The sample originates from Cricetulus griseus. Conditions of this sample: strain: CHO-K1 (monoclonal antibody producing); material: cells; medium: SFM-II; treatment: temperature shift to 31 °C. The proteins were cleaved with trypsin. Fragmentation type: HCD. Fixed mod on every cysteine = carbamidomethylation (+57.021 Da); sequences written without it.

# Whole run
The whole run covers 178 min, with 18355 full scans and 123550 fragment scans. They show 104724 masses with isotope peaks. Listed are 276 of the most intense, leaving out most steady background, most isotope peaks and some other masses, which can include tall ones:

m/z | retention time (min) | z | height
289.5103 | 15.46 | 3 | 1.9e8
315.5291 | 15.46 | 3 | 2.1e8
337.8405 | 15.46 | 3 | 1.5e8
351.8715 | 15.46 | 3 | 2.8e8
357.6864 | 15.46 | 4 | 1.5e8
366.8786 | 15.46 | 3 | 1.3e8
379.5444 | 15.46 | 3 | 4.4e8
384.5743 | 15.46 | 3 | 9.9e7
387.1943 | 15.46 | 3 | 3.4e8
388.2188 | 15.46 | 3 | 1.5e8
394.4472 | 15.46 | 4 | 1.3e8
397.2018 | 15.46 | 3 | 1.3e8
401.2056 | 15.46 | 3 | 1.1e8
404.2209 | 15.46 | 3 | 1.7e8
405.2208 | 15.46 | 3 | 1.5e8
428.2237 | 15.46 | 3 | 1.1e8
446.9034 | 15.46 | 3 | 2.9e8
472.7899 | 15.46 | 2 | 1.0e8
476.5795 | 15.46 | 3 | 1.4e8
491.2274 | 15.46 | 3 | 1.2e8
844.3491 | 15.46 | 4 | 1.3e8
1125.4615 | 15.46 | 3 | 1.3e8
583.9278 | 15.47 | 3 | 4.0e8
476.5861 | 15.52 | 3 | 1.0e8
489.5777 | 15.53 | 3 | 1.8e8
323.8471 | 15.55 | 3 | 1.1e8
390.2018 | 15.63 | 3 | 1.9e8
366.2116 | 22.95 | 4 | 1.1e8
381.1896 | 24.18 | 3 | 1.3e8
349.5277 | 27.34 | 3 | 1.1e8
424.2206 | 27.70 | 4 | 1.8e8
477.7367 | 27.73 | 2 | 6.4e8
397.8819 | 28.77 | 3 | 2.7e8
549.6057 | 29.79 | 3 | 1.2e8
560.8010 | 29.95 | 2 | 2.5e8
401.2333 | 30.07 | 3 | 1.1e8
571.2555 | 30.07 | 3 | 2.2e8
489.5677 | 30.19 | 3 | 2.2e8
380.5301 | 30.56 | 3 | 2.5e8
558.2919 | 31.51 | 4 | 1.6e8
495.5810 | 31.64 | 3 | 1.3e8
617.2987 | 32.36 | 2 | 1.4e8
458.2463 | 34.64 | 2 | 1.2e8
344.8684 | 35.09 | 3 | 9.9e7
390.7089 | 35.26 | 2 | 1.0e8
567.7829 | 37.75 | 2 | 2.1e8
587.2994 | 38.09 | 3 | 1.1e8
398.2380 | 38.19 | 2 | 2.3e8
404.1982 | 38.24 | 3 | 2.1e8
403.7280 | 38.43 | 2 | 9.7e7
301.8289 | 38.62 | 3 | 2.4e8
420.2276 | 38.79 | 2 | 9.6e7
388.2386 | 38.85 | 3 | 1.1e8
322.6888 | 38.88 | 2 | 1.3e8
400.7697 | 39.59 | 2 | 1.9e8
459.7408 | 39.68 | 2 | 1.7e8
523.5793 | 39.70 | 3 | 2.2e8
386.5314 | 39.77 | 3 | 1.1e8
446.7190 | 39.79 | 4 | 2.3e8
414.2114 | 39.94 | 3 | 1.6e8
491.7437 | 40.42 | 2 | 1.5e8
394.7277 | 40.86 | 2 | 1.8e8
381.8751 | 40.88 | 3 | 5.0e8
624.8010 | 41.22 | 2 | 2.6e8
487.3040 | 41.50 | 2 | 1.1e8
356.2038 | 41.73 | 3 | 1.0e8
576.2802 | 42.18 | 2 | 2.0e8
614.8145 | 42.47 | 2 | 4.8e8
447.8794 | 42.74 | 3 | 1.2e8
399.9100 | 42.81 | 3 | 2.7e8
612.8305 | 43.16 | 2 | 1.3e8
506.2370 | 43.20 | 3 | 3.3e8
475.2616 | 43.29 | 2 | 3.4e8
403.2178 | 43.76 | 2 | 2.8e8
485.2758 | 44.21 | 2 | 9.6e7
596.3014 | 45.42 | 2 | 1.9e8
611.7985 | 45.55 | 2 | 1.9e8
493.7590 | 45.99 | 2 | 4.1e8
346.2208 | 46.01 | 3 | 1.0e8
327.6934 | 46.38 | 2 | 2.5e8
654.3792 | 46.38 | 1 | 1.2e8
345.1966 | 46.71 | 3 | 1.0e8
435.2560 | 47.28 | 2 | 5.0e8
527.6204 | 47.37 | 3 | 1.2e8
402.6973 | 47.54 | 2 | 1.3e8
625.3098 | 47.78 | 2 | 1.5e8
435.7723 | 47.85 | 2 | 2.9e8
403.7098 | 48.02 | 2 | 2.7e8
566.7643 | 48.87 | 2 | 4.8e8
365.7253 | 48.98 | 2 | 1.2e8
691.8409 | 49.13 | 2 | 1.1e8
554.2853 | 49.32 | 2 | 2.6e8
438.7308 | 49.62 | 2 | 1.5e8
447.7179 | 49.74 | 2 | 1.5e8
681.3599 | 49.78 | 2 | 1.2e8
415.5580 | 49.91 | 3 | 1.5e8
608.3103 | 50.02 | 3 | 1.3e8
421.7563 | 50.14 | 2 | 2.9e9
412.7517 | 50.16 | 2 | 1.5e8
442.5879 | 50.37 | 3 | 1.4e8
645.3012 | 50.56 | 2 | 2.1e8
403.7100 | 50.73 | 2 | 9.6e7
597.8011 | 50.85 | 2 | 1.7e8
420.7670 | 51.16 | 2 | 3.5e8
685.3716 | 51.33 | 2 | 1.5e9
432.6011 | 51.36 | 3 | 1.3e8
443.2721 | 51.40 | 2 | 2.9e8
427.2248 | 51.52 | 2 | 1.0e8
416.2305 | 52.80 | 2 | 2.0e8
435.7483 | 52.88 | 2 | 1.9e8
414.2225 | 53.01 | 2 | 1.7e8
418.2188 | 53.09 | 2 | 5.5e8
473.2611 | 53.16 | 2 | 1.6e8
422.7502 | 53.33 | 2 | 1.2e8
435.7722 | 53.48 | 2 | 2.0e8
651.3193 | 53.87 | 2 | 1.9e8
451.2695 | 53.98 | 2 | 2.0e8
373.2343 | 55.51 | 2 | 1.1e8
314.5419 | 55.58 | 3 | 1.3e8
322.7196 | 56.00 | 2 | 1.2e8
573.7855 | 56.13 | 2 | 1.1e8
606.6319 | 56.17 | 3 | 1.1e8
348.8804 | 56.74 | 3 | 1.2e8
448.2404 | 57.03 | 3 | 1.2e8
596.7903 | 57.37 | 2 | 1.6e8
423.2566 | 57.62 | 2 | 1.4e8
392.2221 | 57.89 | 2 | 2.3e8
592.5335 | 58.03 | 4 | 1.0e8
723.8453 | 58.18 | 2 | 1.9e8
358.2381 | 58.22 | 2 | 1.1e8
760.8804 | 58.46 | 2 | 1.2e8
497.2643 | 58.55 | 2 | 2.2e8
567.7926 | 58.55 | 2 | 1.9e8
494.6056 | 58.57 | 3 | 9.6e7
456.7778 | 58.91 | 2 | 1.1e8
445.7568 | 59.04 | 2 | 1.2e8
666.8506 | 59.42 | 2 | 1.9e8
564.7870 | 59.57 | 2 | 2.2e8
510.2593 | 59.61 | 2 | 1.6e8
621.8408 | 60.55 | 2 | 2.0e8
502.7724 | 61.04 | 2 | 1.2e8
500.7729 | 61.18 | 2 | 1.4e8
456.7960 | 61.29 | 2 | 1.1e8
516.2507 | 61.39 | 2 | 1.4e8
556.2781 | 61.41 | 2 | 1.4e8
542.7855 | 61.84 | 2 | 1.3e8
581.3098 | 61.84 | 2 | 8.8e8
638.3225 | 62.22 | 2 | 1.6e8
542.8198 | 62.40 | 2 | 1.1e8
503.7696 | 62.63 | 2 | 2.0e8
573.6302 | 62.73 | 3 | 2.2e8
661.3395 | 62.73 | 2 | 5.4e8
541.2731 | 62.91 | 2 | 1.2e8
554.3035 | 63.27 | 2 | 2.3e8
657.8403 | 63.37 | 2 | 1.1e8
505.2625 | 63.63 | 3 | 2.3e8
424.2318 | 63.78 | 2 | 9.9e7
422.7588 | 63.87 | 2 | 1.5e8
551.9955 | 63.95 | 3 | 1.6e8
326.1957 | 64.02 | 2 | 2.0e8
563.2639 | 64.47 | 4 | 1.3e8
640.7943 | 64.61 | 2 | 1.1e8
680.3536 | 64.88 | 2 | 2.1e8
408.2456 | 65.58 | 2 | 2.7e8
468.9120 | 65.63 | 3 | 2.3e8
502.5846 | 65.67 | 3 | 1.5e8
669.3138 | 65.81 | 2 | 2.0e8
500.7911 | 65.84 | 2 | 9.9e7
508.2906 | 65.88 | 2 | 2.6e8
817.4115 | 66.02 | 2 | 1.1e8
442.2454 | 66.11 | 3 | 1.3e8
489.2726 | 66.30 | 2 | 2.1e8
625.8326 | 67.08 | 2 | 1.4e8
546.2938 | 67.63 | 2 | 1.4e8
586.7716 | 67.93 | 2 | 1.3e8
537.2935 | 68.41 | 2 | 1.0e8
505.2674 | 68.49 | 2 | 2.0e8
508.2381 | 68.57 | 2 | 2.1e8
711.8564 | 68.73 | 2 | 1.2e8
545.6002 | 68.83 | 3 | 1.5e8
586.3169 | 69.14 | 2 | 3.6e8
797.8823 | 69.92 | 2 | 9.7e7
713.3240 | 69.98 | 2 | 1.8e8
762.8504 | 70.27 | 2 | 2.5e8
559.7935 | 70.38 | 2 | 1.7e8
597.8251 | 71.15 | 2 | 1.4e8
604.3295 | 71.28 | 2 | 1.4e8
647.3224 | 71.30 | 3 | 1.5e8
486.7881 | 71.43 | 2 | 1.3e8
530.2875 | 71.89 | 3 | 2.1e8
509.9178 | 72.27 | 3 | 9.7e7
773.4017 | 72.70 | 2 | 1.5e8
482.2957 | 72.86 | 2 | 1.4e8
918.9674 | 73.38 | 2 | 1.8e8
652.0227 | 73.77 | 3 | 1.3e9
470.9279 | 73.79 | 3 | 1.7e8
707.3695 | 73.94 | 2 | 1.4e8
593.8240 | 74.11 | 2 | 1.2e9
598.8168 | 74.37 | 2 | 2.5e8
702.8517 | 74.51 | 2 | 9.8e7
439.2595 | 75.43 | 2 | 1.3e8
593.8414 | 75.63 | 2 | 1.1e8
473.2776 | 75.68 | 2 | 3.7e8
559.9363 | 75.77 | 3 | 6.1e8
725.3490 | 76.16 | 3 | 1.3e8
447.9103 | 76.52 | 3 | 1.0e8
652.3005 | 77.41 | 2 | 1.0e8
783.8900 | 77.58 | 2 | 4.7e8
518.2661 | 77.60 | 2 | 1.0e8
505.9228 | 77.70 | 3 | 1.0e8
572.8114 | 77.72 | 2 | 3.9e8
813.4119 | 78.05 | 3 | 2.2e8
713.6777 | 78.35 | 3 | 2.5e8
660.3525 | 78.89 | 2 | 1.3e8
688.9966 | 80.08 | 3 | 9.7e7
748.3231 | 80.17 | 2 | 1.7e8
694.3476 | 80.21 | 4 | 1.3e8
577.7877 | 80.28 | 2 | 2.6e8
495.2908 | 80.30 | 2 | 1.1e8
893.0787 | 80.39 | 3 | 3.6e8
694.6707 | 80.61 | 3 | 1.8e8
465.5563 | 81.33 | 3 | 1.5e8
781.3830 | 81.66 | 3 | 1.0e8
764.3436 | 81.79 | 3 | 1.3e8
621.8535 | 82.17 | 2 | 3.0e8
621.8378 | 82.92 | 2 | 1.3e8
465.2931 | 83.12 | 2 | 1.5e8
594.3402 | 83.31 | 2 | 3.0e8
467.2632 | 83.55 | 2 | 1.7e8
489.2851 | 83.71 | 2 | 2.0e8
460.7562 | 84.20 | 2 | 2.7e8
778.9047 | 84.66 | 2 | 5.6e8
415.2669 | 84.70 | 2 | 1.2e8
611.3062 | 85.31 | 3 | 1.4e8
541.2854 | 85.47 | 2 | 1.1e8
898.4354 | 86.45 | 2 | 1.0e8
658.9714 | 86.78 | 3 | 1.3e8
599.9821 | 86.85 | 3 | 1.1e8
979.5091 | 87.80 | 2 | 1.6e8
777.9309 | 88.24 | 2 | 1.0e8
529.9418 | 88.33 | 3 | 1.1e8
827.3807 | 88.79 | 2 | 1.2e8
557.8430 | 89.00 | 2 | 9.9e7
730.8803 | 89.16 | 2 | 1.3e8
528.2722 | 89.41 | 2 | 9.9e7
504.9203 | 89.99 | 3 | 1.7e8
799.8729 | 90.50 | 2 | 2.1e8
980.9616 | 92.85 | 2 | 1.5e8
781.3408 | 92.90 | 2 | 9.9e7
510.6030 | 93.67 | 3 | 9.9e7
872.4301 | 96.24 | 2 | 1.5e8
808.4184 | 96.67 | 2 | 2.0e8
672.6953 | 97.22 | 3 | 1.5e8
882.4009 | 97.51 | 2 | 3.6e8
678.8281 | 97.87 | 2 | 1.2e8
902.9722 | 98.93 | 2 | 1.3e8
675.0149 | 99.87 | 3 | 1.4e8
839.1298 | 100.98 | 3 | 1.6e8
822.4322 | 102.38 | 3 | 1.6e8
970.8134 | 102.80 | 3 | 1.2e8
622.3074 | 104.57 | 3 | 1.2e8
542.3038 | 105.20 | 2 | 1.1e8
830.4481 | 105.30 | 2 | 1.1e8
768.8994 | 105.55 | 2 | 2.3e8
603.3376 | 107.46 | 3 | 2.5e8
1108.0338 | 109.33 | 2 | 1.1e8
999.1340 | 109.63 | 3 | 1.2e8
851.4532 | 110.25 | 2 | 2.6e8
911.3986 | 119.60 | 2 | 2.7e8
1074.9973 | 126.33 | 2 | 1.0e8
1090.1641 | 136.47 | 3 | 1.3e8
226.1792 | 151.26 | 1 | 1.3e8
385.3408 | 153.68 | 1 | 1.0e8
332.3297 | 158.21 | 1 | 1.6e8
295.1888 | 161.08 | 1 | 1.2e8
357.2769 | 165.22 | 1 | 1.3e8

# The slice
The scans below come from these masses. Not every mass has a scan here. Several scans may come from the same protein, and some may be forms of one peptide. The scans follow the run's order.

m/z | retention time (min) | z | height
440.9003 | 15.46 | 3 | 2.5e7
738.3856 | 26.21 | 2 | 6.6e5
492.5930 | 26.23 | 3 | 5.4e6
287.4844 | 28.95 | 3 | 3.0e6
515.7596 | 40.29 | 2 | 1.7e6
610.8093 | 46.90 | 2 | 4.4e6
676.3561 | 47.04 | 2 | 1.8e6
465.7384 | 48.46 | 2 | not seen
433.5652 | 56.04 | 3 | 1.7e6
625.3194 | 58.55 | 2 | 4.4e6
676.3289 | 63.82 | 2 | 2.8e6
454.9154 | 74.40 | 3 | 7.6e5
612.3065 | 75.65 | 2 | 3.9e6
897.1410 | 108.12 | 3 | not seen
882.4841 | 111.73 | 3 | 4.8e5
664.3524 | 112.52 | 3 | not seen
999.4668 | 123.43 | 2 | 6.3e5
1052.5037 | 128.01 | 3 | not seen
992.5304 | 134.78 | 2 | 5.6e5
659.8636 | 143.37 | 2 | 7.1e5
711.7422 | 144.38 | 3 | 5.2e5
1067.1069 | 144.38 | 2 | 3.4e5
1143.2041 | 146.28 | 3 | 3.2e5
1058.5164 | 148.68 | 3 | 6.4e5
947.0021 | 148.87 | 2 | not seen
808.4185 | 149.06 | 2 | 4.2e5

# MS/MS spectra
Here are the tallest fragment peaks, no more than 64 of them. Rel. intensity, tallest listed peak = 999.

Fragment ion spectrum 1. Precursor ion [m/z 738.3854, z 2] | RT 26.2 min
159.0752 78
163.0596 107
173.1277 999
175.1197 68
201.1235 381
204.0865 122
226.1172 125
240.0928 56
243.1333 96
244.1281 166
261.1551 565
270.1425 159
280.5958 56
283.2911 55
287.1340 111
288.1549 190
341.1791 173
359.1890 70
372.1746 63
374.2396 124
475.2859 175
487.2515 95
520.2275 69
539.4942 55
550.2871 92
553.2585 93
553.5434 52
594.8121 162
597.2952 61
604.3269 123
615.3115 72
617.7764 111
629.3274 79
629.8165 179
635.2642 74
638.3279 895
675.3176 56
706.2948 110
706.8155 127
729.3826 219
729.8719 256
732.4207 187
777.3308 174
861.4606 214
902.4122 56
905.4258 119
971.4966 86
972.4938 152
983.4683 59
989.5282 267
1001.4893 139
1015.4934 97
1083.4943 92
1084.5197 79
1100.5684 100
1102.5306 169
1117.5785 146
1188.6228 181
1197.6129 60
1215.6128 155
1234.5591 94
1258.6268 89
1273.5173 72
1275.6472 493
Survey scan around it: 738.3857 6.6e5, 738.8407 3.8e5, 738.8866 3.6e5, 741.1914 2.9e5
What each peak is:
y2	261.1551
y3	374.2396
y4	475.2859
y5	604.3269
y6	732.4207
y7	861.4606
y8	989.5282
y9	1117.5785
y10	1188.6228
y10(2+)	594.8121
y11	1275.6472
y11(2+)	638.3279
b2	201.1235
b3	288.1549
b4	359.1890
b5	487.2515
b6	615.3115
b9	1001.4893
b10	1102.5306
b11	1215.6128
y2-NH3	244.1281
y8-H2O	971.4966
y8-NH3	972.4938
y9-NH3	1100.5684
y9-H2O(2+)	550.2871
y11-NH3	1258.6268
y11-H2O(2+)	629.3274
y11-NH3(2+)	629.8165
b3-H2O	270.1425
b4-H2O	341.1791
b6-H2O	597.2952
b9-H2O	983.4683
b10-H2O	1084.5197
b11-H2O	1197.6129
a2	173.1277
p-H2O(2+)	729.3826
p-NH3(2+)	729.8719
internal SA	159.0752
internal SAQ	287.1340
Matches:
- SISAQQEKETINK | 0.99
From: ATP synthase subunit b (Atp5pb, A0A8C2M2B3)
Another precursor seems to contribute: LEEAEKAADESER, charge 2, m/z 738.84; its peaks: y1 175.1197, b2 243.1333, b3 372.1746, y5 635.2642, y6 706.2948, y7 777.3308, y8 905.4258

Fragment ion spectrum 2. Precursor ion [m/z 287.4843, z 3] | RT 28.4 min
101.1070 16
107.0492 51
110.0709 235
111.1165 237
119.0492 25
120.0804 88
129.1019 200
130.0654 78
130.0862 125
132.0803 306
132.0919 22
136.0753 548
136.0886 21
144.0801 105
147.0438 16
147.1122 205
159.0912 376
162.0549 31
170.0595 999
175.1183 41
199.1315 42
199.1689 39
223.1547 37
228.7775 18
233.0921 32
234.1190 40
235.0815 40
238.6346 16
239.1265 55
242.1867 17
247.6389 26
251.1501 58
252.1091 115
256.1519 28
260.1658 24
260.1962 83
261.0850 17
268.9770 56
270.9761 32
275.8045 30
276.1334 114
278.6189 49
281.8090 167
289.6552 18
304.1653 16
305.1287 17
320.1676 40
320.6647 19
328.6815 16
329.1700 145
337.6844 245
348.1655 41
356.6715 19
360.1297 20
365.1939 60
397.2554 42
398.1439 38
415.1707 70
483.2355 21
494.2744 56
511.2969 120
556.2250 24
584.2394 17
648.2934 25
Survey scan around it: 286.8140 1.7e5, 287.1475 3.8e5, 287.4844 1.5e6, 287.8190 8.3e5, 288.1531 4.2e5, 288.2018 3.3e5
What each peak is: no assignments
Matches: not identified

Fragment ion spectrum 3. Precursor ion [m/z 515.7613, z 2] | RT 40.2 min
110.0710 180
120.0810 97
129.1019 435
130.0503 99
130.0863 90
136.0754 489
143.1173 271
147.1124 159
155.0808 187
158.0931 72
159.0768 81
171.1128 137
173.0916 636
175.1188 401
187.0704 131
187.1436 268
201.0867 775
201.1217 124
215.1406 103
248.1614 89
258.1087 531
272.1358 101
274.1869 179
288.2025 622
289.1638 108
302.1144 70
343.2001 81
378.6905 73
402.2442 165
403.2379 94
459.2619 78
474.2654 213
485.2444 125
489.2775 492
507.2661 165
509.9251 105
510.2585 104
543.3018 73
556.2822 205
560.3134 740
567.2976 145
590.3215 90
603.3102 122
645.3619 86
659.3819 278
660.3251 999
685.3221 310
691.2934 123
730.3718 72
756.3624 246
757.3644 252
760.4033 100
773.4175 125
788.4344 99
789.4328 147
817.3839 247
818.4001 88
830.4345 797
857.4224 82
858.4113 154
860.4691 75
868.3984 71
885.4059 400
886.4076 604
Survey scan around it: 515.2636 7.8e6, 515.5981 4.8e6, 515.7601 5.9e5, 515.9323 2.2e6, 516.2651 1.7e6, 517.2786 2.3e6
What each peak is:
y1	175.1188
y2	274.1869
y4	474.2654
y5	603.3102
y6	660.3251
y7	773.4175
y8	830.4345
b2	201.0867
b3	258.1087
y1-NH3	158.0931
a2	173.0916
Matches:
- AEGLGEAEVR | 0.99
From: WD repeat-containing protein 81 (Wdr81, A0A9J7GD94)

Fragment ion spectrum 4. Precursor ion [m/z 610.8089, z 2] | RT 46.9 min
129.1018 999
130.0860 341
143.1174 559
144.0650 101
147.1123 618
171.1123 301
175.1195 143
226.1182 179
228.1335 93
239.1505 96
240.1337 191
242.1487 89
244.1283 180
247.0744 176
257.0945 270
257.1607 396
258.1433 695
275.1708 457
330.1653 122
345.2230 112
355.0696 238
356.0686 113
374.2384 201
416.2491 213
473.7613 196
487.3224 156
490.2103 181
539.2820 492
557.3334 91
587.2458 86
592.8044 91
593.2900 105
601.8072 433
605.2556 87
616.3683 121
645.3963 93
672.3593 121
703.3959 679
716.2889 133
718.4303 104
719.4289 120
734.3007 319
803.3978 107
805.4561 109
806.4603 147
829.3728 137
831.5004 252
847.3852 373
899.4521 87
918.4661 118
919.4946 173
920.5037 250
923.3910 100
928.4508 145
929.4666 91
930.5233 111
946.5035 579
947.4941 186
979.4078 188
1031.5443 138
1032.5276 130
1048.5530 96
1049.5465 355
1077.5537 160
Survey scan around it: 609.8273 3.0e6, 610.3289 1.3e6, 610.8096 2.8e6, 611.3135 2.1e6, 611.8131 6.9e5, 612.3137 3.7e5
What each peak is:
y1	147.1123
y2	275.1708
y3	374.2384
y4	487.3224
y5	616.3683
y6	703.3959
y7(2+)	416.2491
y8(2+)	473.7613
y9	1077.5537
y9(2+)	539.2820
b1	144.0650
b5	605.2556
b6	734.3007
b7	847.3852
y1-H2O	129.1018
y1-NH3	130.0860
y2-H2O	257.1607
y2-NH3	258.1433
b2-H2O	257.0945
b5-H2O	587.2458
b6-H2O	716.2889
b7-H2O	829.3728
p-H2O(2+)	601.8072
internal VQ	228.1335
internal DK	244.1283
internal MD	247.0744
internal SEL	330.1653
Matches:
- (ac)-TMDKSELVQK | 0.99
From: 14-3-3 protein beta/alpha (Ywhab, A0A8C2MRH7)

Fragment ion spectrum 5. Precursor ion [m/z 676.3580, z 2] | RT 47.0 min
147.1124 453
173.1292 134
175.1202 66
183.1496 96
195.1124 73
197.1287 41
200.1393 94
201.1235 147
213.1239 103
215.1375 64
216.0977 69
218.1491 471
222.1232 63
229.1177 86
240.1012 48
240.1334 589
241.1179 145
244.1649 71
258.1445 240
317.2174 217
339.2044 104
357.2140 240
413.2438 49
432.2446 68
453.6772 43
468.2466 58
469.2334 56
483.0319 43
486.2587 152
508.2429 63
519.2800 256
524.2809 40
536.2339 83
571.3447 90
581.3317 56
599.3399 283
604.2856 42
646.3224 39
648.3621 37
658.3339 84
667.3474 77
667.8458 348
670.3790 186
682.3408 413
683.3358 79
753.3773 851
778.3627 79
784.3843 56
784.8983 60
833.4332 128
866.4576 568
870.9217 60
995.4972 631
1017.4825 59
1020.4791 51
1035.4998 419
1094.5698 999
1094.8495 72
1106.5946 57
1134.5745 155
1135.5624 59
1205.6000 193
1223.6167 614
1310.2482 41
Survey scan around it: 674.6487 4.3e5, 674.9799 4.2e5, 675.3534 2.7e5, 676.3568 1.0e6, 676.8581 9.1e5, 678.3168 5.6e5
What each peak is:
y1	147.1124
y2	218.1491
y3	317.2174
y4	432.2446
y5	519.2800
y6	682.3408
y7	753.3773
y8	866.4576
y9	995.4972
y10	1094.5698
y11	1223.6167
b2	258.1445
b3	357.2140
b4	486.2587
b5	599.3399
b6	670.3790
b7	833.4332
b9	1035.4998
b10	1134.5745
b11	1205.6000
y2-H2O	200.1393
y2-NH3	201.1235
b2-H2O	240.1334
b2-NH3	241.1179
b3-H2O	339.2044
b4-H2O	468.2466
b4-NH3	469.2334
b5-H2O	581.3317
b9-H2O	1017.4825
a5	571.3447
p-H2O(2+)	667.3474
p-NH3(2+)	667.8458
internal EV	229.1177
Matches:
- KEVEIAYSDVAK | 0.99
From: Chloride intracellular channel protein (Clic4, A0A8C2M8T3)

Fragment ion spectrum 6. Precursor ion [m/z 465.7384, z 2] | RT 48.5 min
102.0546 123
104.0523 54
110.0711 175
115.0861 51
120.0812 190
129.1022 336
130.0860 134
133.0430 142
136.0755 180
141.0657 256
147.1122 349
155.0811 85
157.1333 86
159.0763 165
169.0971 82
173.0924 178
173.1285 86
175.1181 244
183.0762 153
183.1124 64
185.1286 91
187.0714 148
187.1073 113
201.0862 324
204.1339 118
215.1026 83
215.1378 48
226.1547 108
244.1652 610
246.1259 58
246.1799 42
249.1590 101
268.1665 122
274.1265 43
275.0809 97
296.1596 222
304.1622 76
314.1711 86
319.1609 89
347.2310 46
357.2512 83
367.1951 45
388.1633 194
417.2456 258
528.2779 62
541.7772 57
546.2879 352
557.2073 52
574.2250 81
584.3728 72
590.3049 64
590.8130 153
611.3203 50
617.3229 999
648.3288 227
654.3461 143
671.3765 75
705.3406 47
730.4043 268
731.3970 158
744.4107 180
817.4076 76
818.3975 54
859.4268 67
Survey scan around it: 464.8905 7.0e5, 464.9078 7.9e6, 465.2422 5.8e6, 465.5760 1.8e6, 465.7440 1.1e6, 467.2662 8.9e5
What each peak is:
y1	147.1122
y2	244.1652
y3	357.2512
y5	584.3728
y6	744.4107
y7	859.4268
b2	187.0714
b5	574.2250
y1-H2O	129.1022
y1-NH3	130.0860
y2-H2O	226.1547
b5-NH3	557.2073
a2	159.0763
internal CNL	388.1633
Imm-C(cam)	133.0430
Matches:
- ADCNLLPK | 0.99
From: Chloride intracellular channel protein (Clic4, A0A8C2M8T3)

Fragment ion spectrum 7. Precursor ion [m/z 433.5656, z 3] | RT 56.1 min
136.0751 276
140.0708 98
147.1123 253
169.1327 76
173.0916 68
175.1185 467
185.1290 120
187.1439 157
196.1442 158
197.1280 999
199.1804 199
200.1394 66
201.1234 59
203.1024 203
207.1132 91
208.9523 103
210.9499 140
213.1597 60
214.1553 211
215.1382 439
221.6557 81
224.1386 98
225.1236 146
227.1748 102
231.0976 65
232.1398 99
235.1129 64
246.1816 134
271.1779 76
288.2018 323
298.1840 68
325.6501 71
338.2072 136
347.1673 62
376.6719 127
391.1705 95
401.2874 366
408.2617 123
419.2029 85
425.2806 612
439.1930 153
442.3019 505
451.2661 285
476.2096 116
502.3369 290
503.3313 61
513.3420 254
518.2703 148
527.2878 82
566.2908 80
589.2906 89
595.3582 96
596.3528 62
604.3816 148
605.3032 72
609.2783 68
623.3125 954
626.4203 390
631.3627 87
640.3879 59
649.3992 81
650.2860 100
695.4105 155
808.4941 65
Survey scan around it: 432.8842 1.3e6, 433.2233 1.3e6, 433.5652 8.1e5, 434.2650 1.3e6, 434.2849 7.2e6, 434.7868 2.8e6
What each peak is:
y1	175.1185
y2	288.2018
y3	401.2874
y4	502.3369
y5	649.3992
b2	173.0916
b4	439.1930
b6	650.2860
b6(2+)	325.6501
y2-NH3	271.1779
Matches:
- ATHEPNFTIIR | 0.99
From: 5'-3' exoribonuclease (Xrn2, A0A9J7JRX3)

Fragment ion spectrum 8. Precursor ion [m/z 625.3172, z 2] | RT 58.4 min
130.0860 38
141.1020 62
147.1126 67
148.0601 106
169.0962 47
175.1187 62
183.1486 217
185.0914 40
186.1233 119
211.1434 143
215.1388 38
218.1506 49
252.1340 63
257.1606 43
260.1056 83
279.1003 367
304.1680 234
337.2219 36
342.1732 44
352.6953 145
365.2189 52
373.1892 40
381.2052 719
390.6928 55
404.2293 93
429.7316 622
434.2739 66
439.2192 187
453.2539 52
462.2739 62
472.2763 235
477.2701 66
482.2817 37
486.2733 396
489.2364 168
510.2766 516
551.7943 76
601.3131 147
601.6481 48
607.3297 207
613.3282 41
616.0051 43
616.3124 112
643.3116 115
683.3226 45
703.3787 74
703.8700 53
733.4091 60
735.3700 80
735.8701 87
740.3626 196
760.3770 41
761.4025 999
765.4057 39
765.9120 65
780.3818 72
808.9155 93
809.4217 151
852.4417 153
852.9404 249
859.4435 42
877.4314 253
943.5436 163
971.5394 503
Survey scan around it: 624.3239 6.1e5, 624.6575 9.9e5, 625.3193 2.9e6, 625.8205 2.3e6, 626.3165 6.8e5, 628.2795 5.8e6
What each peak is:
y1	175.1187
y6	683.3226
y7	780.3818
y7(2+)	390.6928
y8	877.4314
y8(2+)	439.2192
b2	260.1056
b3	373.1892
b7	761.4025
a7	733.4091
p-H2O(2+)	616.3124
Matches:
- QMLPPPPCPGR | 0.90
From: SHC-transforming protein 1 (Shc1, G3HC68)

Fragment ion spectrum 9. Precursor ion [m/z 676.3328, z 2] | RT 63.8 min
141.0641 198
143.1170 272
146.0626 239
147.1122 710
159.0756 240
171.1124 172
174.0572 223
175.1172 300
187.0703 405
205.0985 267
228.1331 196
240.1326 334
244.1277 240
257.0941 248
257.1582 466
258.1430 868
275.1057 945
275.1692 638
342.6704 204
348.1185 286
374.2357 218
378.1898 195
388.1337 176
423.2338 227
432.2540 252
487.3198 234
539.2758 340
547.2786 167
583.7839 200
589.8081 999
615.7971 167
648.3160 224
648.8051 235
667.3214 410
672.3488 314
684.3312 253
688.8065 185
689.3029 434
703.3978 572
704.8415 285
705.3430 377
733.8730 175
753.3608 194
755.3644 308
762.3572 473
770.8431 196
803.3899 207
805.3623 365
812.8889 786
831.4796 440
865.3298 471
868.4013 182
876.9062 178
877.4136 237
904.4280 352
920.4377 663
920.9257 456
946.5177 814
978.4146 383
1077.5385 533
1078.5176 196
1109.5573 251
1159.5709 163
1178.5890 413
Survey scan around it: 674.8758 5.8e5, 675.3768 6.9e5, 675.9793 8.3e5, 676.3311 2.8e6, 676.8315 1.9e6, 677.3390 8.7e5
Relative to scan 4, the neutral mass is about 131.05 Da heavier. Recurring here: that scan's y1, y2, y3, y4, y6, y9 and y9(2+). Shifted by that mass: scan 4's b1 to 275.1057 (b2 here), b6 to 865.3298 (b7 here), b7 to 978.4146 (b8 here).
What each peak is:
y1	147.1122
y2	275.1692
y3	374.2357
y4	487.3198
y6	703.3978
y7	831.4796
y8	946.5177
y9	1077.5385
y9(2+)	539.2758
y10	1178.5890
y10(2+)	589.8081
b1	174.0572
b2	275.1057
b7	865.3298
b8	978.4146
y2-H2O	257.1582
y2-NH3	258.1430
b2-H2O	257.0941
b3-H2O	388.1337
a1	146.0626
p-H2O(2+)	667.3214
internal VQ	228.1331
internal DK	244.1277
internal TMD	348.1185
Matches:
- (ac)-MTMDKSELVQK | 0.99
From: 14-3-3 protein beta/alpha (Ywhab, A0A8C2MRH7)

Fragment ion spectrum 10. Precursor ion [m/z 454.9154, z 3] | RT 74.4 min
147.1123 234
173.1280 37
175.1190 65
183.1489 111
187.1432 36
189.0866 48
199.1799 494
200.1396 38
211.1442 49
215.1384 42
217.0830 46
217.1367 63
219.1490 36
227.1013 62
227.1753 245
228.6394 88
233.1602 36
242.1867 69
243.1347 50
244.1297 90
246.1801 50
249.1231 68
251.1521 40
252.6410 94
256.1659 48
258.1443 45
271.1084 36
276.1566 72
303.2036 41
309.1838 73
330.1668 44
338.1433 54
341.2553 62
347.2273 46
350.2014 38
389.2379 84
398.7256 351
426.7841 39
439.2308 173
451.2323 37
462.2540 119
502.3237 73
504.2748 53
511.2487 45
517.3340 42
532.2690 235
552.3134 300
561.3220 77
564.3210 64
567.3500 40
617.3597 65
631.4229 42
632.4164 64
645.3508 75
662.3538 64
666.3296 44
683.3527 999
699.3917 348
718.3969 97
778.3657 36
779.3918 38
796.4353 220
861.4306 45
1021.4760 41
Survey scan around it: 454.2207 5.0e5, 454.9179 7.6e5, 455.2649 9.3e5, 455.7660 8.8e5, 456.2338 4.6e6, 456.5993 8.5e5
What each peak is:
y1	147.1123
y2	276.1566
y3	389.2379
y4	502.3237
y6	718.3969
b4	532.2690
b5	645.3508
b7	861.4306
y2-H2O	258.1443
a4	504.2748
a5	617.3597
Matches:
- FRPMISEIIEK | 0.90
From: Transmembrane protein 126A (H671_3g9106, A0A061IB23)

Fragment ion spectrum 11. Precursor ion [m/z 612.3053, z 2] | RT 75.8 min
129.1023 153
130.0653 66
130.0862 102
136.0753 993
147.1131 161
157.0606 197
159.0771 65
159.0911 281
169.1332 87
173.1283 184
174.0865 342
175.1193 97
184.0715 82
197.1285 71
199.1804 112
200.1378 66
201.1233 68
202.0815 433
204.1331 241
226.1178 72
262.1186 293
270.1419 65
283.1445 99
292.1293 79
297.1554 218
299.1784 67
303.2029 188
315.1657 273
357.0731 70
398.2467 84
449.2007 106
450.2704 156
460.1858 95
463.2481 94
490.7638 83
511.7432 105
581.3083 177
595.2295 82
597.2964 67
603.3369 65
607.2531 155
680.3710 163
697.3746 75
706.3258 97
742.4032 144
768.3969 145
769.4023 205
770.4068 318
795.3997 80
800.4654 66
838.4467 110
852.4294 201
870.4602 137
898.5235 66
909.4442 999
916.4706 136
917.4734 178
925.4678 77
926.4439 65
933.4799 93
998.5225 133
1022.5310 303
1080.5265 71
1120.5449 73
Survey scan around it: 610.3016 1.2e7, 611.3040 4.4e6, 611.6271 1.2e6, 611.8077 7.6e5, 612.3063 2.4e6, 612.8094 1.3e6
What each peak is:
y1	147.1131
y2	204.1331
y3	303.2029
y4	450.2704
y5	581.3083
y6	680.3710
y7	795.3997
y8	852.4294
y9	909.4442
y10	1022.5310
b2	202.0815
b3	315.1657
y1-H2O	129.1023
y1-NH3	130.0862
b2-H2O	184.0715
b3-H2O	297.1554
a2	174.0865
Matches:
- NSLGGDVMFVGK | 0.99
From: 5'-3' exoribonuclease (Xrn2, A0A9J7JRX3)

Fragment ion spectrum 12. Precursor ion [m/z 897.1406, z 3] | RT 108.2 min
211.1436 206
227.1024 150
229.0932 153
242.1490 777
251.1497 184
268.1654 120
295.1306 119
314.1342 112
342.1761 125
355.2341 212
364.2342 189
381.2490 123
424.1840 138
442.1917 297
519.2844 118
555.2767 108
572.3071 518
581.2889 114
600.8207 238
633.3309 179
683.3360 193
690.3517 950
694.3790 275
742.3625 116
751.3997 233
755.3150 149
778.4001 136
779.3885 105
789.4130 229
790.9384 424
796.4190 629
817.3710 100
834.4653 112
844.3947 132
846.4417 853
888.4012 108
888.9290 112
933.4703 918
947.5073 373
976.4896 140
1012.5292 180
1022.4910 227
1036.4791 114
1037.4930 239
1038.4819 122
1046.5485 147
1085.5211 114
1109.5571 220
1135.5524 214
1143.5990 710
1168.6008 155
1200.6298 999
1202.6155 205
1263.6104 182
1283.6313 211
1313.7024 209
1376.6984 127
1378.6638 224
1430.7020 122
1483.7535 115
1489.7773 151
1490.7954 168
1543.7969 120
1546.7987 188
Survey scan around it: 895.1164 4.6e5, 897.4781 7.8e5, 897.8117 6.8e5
What each peak is:
y5	519.2844
y7	633.3309
y8	690.3517
y9	789.4130
y10	846.4417
y11	933.4703
y12	1046.5485
y13	1143.5990
y13(2+)	572.3071
y14	1200.6298
y14(2+)	600.8207
y15	1313.7024
y18(2+)	790.9384
y19(2+)	834.4653
y21(2+)	947.5073
b2	242.1490
b3	355.2341
b7	796.4190
b10	1109.5571
b12	1263.6104
b13	1376.6984
b14	1489.7773
b15	1546.7987
b7-H2O	778.4001
b7-NH3	779.3885
internal IP	211.1436
internal PE	227.1024
internal GGGG	229.0932
internal PGL	268.1654
internal PES	314.1342
internal PGLL	381.2490
internal PESQ	442.1917
internal PESPGL	581.2889
Matches:
- IQIPESQPESPGLLGPISGVGGGGLSSR | 0.99
From: WD repeat-containing protein 81 (Wdr81, A0A9J7GD94)

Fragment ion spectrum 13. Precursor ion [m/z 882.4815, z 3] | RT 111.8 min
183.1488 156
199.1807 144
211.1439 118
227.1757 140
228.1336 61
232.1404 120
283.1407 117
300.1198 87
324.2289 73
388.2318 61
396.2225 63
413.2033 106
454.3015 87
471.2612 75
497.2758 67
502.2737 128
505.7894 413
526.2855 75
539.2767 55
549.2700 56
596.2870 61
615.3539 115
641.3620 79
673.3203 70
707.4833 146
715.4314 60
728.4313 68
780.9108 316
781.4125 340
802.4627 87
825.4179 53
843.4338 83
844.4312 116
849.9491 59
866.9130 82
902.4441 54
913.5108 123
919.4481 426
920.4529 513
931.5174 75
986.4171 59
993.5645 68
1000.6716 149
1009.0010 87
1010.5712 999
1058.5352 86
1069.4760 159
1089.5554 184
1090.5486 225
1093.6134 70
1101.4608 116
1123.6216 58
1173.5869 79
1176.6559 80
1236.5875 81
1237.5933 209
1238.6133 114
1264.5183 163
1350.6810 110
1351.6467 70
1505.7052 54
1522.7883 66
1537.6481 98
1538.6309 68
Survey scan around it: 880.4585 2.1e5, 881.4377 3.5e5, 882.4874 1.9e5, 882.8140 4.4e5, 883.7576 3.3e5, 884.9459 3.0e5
What each peak is:
y2	232.1404
y4	388.2318
y5	502.2737
y6	615.3539
y7	728.4313
y9	913.5108
y10	1010.5712
y10(2+)	505.7894
b2	227.1757
b4	454.3015
b10	1093.6134
b14	1522.7883
y10-NH3	993.5645
y10-NH3(2+)	497.2758
y13-NH3	1350.6810
a2	199.1807
internal PGQ	283.1407
internal IPGQ	396.2225
Matches:
- LLVQPIQEATGQEDIPGQLINGVGR | 0.90
From: WD repeat-containing protein 81 (Wdr81, A0A9J7GD94)

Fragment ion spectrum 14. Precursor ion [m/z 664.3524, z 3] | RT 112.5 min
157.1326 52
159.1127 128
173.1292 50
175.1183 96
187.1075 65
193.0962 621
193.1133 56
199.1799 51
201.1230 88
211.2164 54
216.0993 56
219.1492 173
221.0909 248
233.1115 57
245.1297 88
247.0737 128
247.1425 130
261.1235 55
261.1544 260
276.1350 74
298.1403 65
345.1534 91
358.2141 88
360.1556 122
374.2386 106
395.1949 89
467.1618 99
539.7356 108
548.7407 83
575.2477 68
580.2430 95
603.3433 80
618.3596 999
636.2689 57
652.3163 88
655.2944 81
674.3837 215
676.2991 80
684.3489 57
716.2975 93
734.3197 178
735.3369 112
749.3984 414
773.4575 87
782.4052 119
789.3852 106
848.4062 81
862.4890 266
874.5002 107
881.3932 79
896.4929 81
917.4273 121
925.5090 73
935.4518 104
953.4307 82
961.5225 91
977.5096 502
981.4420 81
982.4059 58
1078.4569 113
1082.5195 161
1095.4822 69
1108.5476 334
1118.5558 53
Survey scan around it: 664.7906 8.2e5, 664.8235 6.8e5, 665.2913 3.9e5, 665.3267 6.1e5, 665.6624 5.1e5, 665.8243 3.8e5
What each peak is:
y1	175.1183
y5	603.3433
y6	674.3837
y7	773.4575
y8	874.5002
y9	961.5225
b6	676.2991
b7	789.3852
b7(2+)	395.1949
b8	917.4273
Matches:
- KMDDSVLQLSTVASELVR | 0.90
From: Sorting nexin (Snx33, G3H0E5)
Another precursor seems to contribute: GYMDLMPFINK, charge 2, m/z 664.82; its peaks: b2 221.0909, y2 261.1544, y3 374.2386, b4 467.1618, b5 580.2430, y5 618.3596, y6 749.3984, y7 862.4890, y8 977.5096, y9 1108.5476

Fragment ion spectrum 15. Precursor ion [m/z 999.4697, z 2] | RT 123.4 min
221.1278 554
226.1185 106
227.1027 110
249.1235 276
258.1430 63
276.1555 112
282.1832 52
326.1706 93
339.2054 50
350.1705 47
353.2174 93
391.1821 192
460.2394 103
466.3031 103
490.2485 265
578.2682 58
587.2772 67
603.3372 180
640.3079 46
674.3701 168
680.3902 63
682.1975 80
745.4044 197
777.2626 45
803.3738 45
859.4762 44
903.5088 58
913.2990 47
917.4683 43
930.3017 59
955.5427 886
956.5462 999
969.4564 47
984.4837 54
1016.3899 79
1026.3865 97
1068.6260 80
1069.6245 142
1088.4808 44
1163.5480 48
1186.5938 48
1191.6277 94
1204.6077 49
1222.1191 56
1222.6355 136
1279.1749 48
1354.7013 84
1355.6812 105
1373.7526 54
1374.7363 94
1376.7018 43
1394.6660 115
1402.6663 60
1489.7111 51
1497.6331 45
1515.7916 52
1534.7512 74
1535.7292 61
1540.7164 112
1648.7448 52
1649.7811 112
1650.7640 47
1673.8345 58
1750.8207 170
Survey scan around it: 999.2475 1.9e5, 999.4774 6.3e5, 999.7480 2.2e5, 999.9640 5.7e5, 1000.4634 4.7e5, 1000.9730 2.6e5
What each peak is: no assignments
Matches: no reliable match

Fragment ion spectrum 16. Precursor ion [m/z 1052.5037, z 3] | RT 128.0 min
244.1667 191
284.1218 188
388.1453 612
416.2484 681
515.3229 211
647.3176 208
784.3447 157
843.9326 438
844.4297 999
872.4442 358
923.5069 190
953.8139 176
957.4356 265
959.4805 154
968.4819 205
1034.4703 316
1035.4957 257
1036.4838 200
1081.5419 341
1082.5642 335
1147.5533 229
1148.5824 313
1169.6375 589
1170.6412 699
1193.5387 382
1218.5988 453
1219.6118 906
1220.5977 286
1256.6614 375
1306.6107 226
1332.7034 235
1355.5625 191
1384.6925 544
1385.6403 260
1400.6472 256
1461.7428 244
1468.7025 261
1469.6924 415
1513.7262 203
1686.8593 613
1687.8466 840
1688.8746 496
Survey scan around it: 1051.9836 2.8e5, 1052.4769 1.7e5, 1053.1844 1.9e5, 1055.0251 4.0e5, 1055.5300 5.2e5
What each peak is: no assignments
Matches: no peptide assigned

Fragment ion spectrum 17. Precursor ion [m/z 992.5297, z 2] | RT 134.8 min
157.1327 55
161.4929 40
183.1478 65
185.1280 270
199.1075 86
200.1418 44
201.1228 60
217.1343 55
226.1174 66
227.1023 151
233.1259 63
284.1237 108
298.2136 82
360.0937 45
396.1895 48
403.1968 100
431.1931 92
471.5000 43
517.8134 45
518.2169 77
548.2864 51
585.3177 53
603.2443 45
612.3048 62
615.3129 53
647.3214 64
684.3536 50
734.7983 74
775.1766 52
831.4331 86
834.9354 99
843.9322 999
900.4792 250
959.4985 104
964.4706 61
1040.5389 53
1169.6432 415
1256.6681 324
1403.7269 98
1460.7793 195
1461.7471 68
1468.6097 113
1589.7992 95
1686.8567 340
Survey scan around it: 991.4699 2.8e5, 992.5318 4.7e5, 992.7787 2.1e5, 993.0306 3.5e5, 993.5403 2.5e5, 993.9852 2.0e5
What each peak is:
y5	647.3214
y7	831.4331
y8	959.4985
y10	1169.6432
y10(2+)	585.3177
y11	1256.6681
y12	1403.7269
y13	1460.7793
y14	1589.7992
y15	1686.8567
y15(2+)	843.9322
y16(2+)	900.4792
b2	185.1280
b3	298.2136
y15-H2O(2+)	834.9354
a2	157.1327
internal PE-CO	199.1075
internal PE	227.1023
internal PEG	284.1237
internal PEGF	431.1931
Matches:
- IALPEGFSPIQALEELEK | 0.99
From: WD repeat-containing protein 81 (Wdr81, A0A9J7GD94)

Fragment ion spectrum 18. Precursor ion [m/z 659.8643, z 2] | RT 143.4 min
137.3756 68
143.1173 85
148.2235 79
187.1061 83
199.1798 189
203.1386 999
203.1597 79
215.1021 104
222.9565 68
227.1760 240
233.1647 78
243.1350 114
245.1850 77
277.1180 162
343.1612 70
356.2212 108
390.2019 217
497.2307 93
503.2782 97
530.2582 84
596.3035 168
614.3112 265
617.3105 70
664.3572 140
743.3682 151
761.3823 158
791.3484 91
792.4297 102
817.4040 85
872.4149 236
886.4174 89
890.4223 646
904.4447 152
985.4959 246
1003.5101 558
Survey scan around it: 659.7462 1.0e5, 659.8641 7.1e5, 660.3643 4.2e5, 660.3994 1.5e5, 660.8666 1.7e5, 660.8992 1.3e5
What each peak is:
y2	203.1386
b2	215.1021
b3	343.1612
b6	614.3112
b7	761.3823
b8	890.4223
b9	1003.5101
b6-H2O	596.3035
b7-H2O	743.3682
b8-H2O	872.4149
b9-H2O	985.4959
a2	187.1061
internal LI-CO	199.1798
internal LI	227.1760
internal EL	243.1350
internal FE	277.1180
internal LFE	390.2019
Matches:
- VDQGTLFELILA | 0.99
From: S-phase kinase-associated protein 1 (Skp1, G3H2C9)

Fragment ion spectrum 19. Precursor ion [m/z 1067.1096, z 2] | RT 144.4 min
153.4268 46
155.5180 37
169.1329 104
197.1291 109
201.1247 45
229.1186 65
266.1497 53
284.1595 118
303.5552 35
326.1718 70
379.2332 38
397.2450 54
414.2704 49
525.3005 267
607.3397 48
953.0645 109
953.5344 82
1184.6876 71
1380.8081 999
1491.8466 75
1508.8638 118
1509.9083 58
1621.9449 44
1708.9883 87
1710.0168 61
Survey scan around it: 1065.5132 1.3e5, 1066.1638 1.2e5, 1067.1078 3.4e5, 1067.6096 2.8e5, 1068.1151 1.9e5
What each peak is:
y11	1184.6876
y13	1380.8081
y14	1508.8638
y15	1621.9449
y16	1708.9883
y18(2+)	953.0645
b2	229.1186
b3	326.1718
y3-NH3	284.1595
y14-NH3	1491.8466
b6-H2O	607.3397
a2	201.1247
internal PV-CO	169.1329
internal PV	197.1291
internal IPVS	397.2450
internal PVSLQ	525.3005
Matches:
- DIPVSLQPVLDTLLQLSGPK | 0.90
From: WD repeat-containing protein 81 (Wdr81, A0A9J7GD94)

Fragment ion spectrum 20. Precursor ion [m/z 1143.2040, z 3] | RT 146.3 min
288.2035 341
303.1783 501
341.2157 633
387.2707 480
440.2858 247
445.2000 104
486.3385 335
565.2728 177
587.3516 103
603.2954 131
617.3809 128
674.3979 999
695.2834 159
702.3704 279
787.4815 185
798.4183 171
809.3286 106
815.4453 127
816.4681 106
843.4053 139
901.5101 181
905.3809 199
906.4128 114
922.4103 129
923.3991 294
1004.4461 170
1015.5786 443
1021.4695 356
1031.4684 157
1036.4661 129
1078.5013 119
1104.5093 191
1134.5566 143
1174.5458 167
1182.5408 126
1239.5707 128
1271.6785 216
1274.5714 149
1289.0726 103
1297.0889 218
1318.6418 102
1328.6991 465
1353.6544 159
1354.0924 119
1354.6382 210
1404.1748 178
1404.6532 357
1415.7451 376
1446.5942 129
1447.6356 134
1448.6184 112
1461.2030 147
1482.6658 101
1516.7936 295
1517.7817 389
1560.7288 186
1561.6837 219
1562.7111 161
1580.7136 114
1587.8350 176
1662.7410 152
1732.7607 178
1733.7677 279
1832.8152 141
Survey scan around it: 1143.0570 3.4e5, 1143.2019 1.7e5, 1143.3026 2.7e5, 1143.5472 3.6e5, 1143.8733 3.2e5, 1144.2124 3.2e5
What each peak is:
y2	288.2035
y3	387.2707
y4	486.3385
y5	617.3809
y6	674.3979
y7	787.4815
y9	1015.5786
y11	1271.6785
y12	1328.6991
y13	1415.7451
y14	1516.7936
y15	1587.8350
y26(2+)	1461.2030
b13	1580.7136
b10-H2O	1174.5458
b13-H2O	1562.7111
internal NLVI	440.2858
internal PFMNL	603.2954
Matches:
- FDPFMNLVIDECVEMATSGQQNNIGMVVIR | 0.90
From: Small nuclear ribonucleoprotein G (I79_015729, G3HXK5)

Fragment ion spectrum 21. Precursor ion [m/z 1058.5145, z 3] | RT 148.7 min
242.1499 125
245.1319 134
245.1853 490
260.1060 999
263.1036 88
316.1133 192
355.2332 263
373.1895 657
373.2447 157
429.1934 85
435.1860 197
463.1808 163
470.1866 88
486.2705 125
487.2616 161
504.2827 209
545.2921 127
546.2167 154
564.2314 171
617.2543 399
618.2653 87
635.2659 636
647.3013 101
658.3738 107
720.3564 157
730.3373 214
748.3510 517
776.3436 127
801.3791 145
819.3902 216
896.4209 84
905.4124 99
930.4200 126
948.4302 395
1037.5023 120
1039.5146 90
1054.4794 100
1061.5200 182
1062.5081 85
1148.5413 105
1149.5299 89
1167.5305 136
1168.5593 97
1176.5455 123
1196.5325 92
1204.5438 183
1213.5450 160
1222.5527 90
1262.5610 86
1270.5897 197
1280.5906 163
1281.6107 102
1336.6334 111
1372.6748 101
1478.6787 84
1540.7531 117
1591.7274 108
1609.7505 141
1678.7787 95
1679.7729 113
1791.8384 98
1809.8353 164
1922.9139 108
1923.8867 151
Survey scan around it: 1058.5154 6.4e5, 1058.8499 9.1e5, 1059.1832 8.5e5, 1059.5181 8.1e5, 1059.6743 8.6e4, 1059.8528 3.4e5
What each peak is:
y2	245.1853
y3	373.2447
y4	504.2827
b4	435.1860
b5	564.2314
b6	635.2659
b7	748.3510
b8	819.3902
b9	948.4302
b10	1061.5200
b11	1176.5455
b22(2+)	1222.5527
y3-H2O	355.2332
y4-H2O	486.2705
y4-NH3	487.2616
b5-H2O	546.2167
b6-H2O	617.2543
b7-H2O	730.3373
b8-H2O	801.3791
b9-H2O	930.4200
b13-H2O	1372.6748
b22-H2O(2+)	1213.5450
b23-NH3(2+)	1270.5897
a7	720.3564
a11	1148.5413
internal QL	242.1499
internal IM	245.1319
internal MQ	260.1060
internal FD	263.1036
internal DEA	316.1133
internal IMQ	373.1895
internal AFDE	463.1808
Matches:
- TAFDEAIAELDTLNEESYKDSTLIMQLL | 0.90
From: 14-3-3 protein beta/alpha (Ywhab, A0A8C2MRH7)

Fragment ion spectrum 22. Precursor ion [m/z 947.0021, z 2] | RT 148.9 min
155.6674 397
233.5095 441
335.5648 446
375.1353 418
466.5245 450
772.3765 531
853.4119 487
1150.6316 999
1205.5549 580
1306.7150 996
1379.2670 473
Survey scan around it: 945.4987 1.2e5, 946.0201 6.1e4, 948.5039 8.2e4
What each peak is:
y7	853.4119
y10	1150.6316
y12	1306.7150
b3	375.1353
Matches:
- DMQVLGVLLAEMVFATR | 0.90
From: WD repeat-containing protein 81 (Wdr81, A0A9J7GD94)

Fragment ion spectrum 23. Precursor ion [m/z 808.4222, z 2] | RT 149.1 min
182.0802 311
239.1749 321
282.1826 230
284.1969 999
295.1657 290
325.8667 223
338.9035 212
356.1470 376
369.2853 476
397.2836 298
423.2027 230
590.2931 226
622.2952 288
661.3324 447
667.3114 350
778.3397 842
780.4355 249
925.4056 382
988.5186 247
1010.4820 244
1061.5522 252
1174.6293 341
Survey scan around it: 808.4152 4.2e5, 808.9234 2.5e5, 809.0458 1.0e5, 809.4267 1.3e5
What each peak is:
y1	182.0802
y2	295.1657
b3	284.1969
b4	397.2836
b10	1174.6293
a4	369.2853
internal PEE	356.1470
internal FFQ	423.2027
internal PEEFFQ	778.3397
Matches:
- LGLIPEEFFQFLY | 0.90
From: ATP synthase subunit b (Atp5pb, A0A8C2M2B3)

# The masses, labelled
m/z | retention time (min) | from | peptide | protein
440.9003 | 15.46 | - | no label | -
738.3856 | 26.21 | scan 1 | SISAQQEKETINK | Atp5pb
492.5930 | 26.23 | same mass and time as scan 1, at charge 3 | SISAQQEKETINK | Atp5pb
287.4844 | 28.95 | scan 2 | no label | -
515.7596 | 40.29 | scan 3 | AEGLGEAEVR | Wdr81
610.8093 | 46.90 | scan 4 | (ac)-TMDKSELVQK | Ywhab
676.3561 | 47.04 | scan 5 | KEVEIAYSDVAK | Clic4
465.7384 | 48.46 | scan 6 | ADCNLLPK | Clic4
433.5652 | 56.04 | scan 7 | ATHEPNFTIIR | Xrn2
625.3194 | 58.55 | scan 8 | QMLPPPPCPGR | Shc1
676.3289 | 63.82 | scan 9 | (ac)-MTMDKSELVQK | Ywhab
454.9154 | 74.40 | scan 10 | FRPMISEIIEK | Transmembrane protein 126A (A0A061IB23)
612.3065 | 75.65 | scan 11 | NSLGGDVMFVGK | Xrn2
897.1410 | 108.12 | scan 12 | IQIPESQPESPGLLGPISGVGGGGLSSR | Wdr81
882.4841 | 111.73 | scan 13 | LLVQPIQEATGQEDIPGQLINGVGR | Wdr81
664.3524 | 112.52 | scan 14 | KMDDSVLQLSTVASELVR | Snx33
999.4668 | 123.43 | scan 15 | no label | -
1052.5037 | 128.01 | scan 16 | no label | -
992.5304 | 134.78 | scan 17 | IALPEGFSPIQALEELEK | Wdr81
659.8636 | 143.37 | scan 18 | VDQGTLFELILA | Skp1
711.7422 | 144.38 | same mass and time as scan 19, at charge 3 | DIPVSLQPVLDTLLQLSGPK | Wdr81
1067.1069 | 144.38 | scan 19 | DIPVSLQPVLDTLLQLSGPK | Wdr81
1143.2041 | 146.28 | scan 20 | FDPFMNLVIDECVEMATSGQQNNIGMVVIR | Small nuclear ribonucleoprotein G (G3HXK5)
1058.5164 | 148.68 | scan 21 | TAFDEAIAELDTLNEESYKDSTLIMQLL | Ywhab
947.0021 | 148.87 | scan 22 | DMQVLGVLLAEMVFATR | Wdr81
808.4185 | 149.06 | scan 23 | LGLIPEEFFQFLY | Atp5pb

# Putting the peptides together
- Scans 1 and 23: 2 peptides of ATP synthase subunit b (Atp5pb, A0A8C2M2B3). These scans cover residues 57-69 and 227-239 of its 257 residues.
- Scans 3, 12, 13, 17, 19 and 22: 6 peptides of WD repeat-containing protein 81 (Wdr81, A0A9J7GD94). These scans cover residues 77-86, 606-630, 715-732, 766-782, 809-828 and 1573-1600 of its 1945 residues.
- Scans 4, 9 and 21: 3 peptides of 14-3-3 protein beta/alpha (Ywhab, A0A8C2MRH7). These scans cover residues 1-11 and 196-223 of its 246 residues.
- Scans 5 and 6: 2 peptides of Chloride intracellular channel protein (Clic4, A0A8C2M8T3). These scans cover residues 187-194 and 238-249 of its 253 residues.
- Scans 7 and 11: 2 peptides of 5'-3' exoribonuclease (Xrn2, A0A9J7JRX3). These scans cover residues 242-252 and 675-686 of its 948 residues.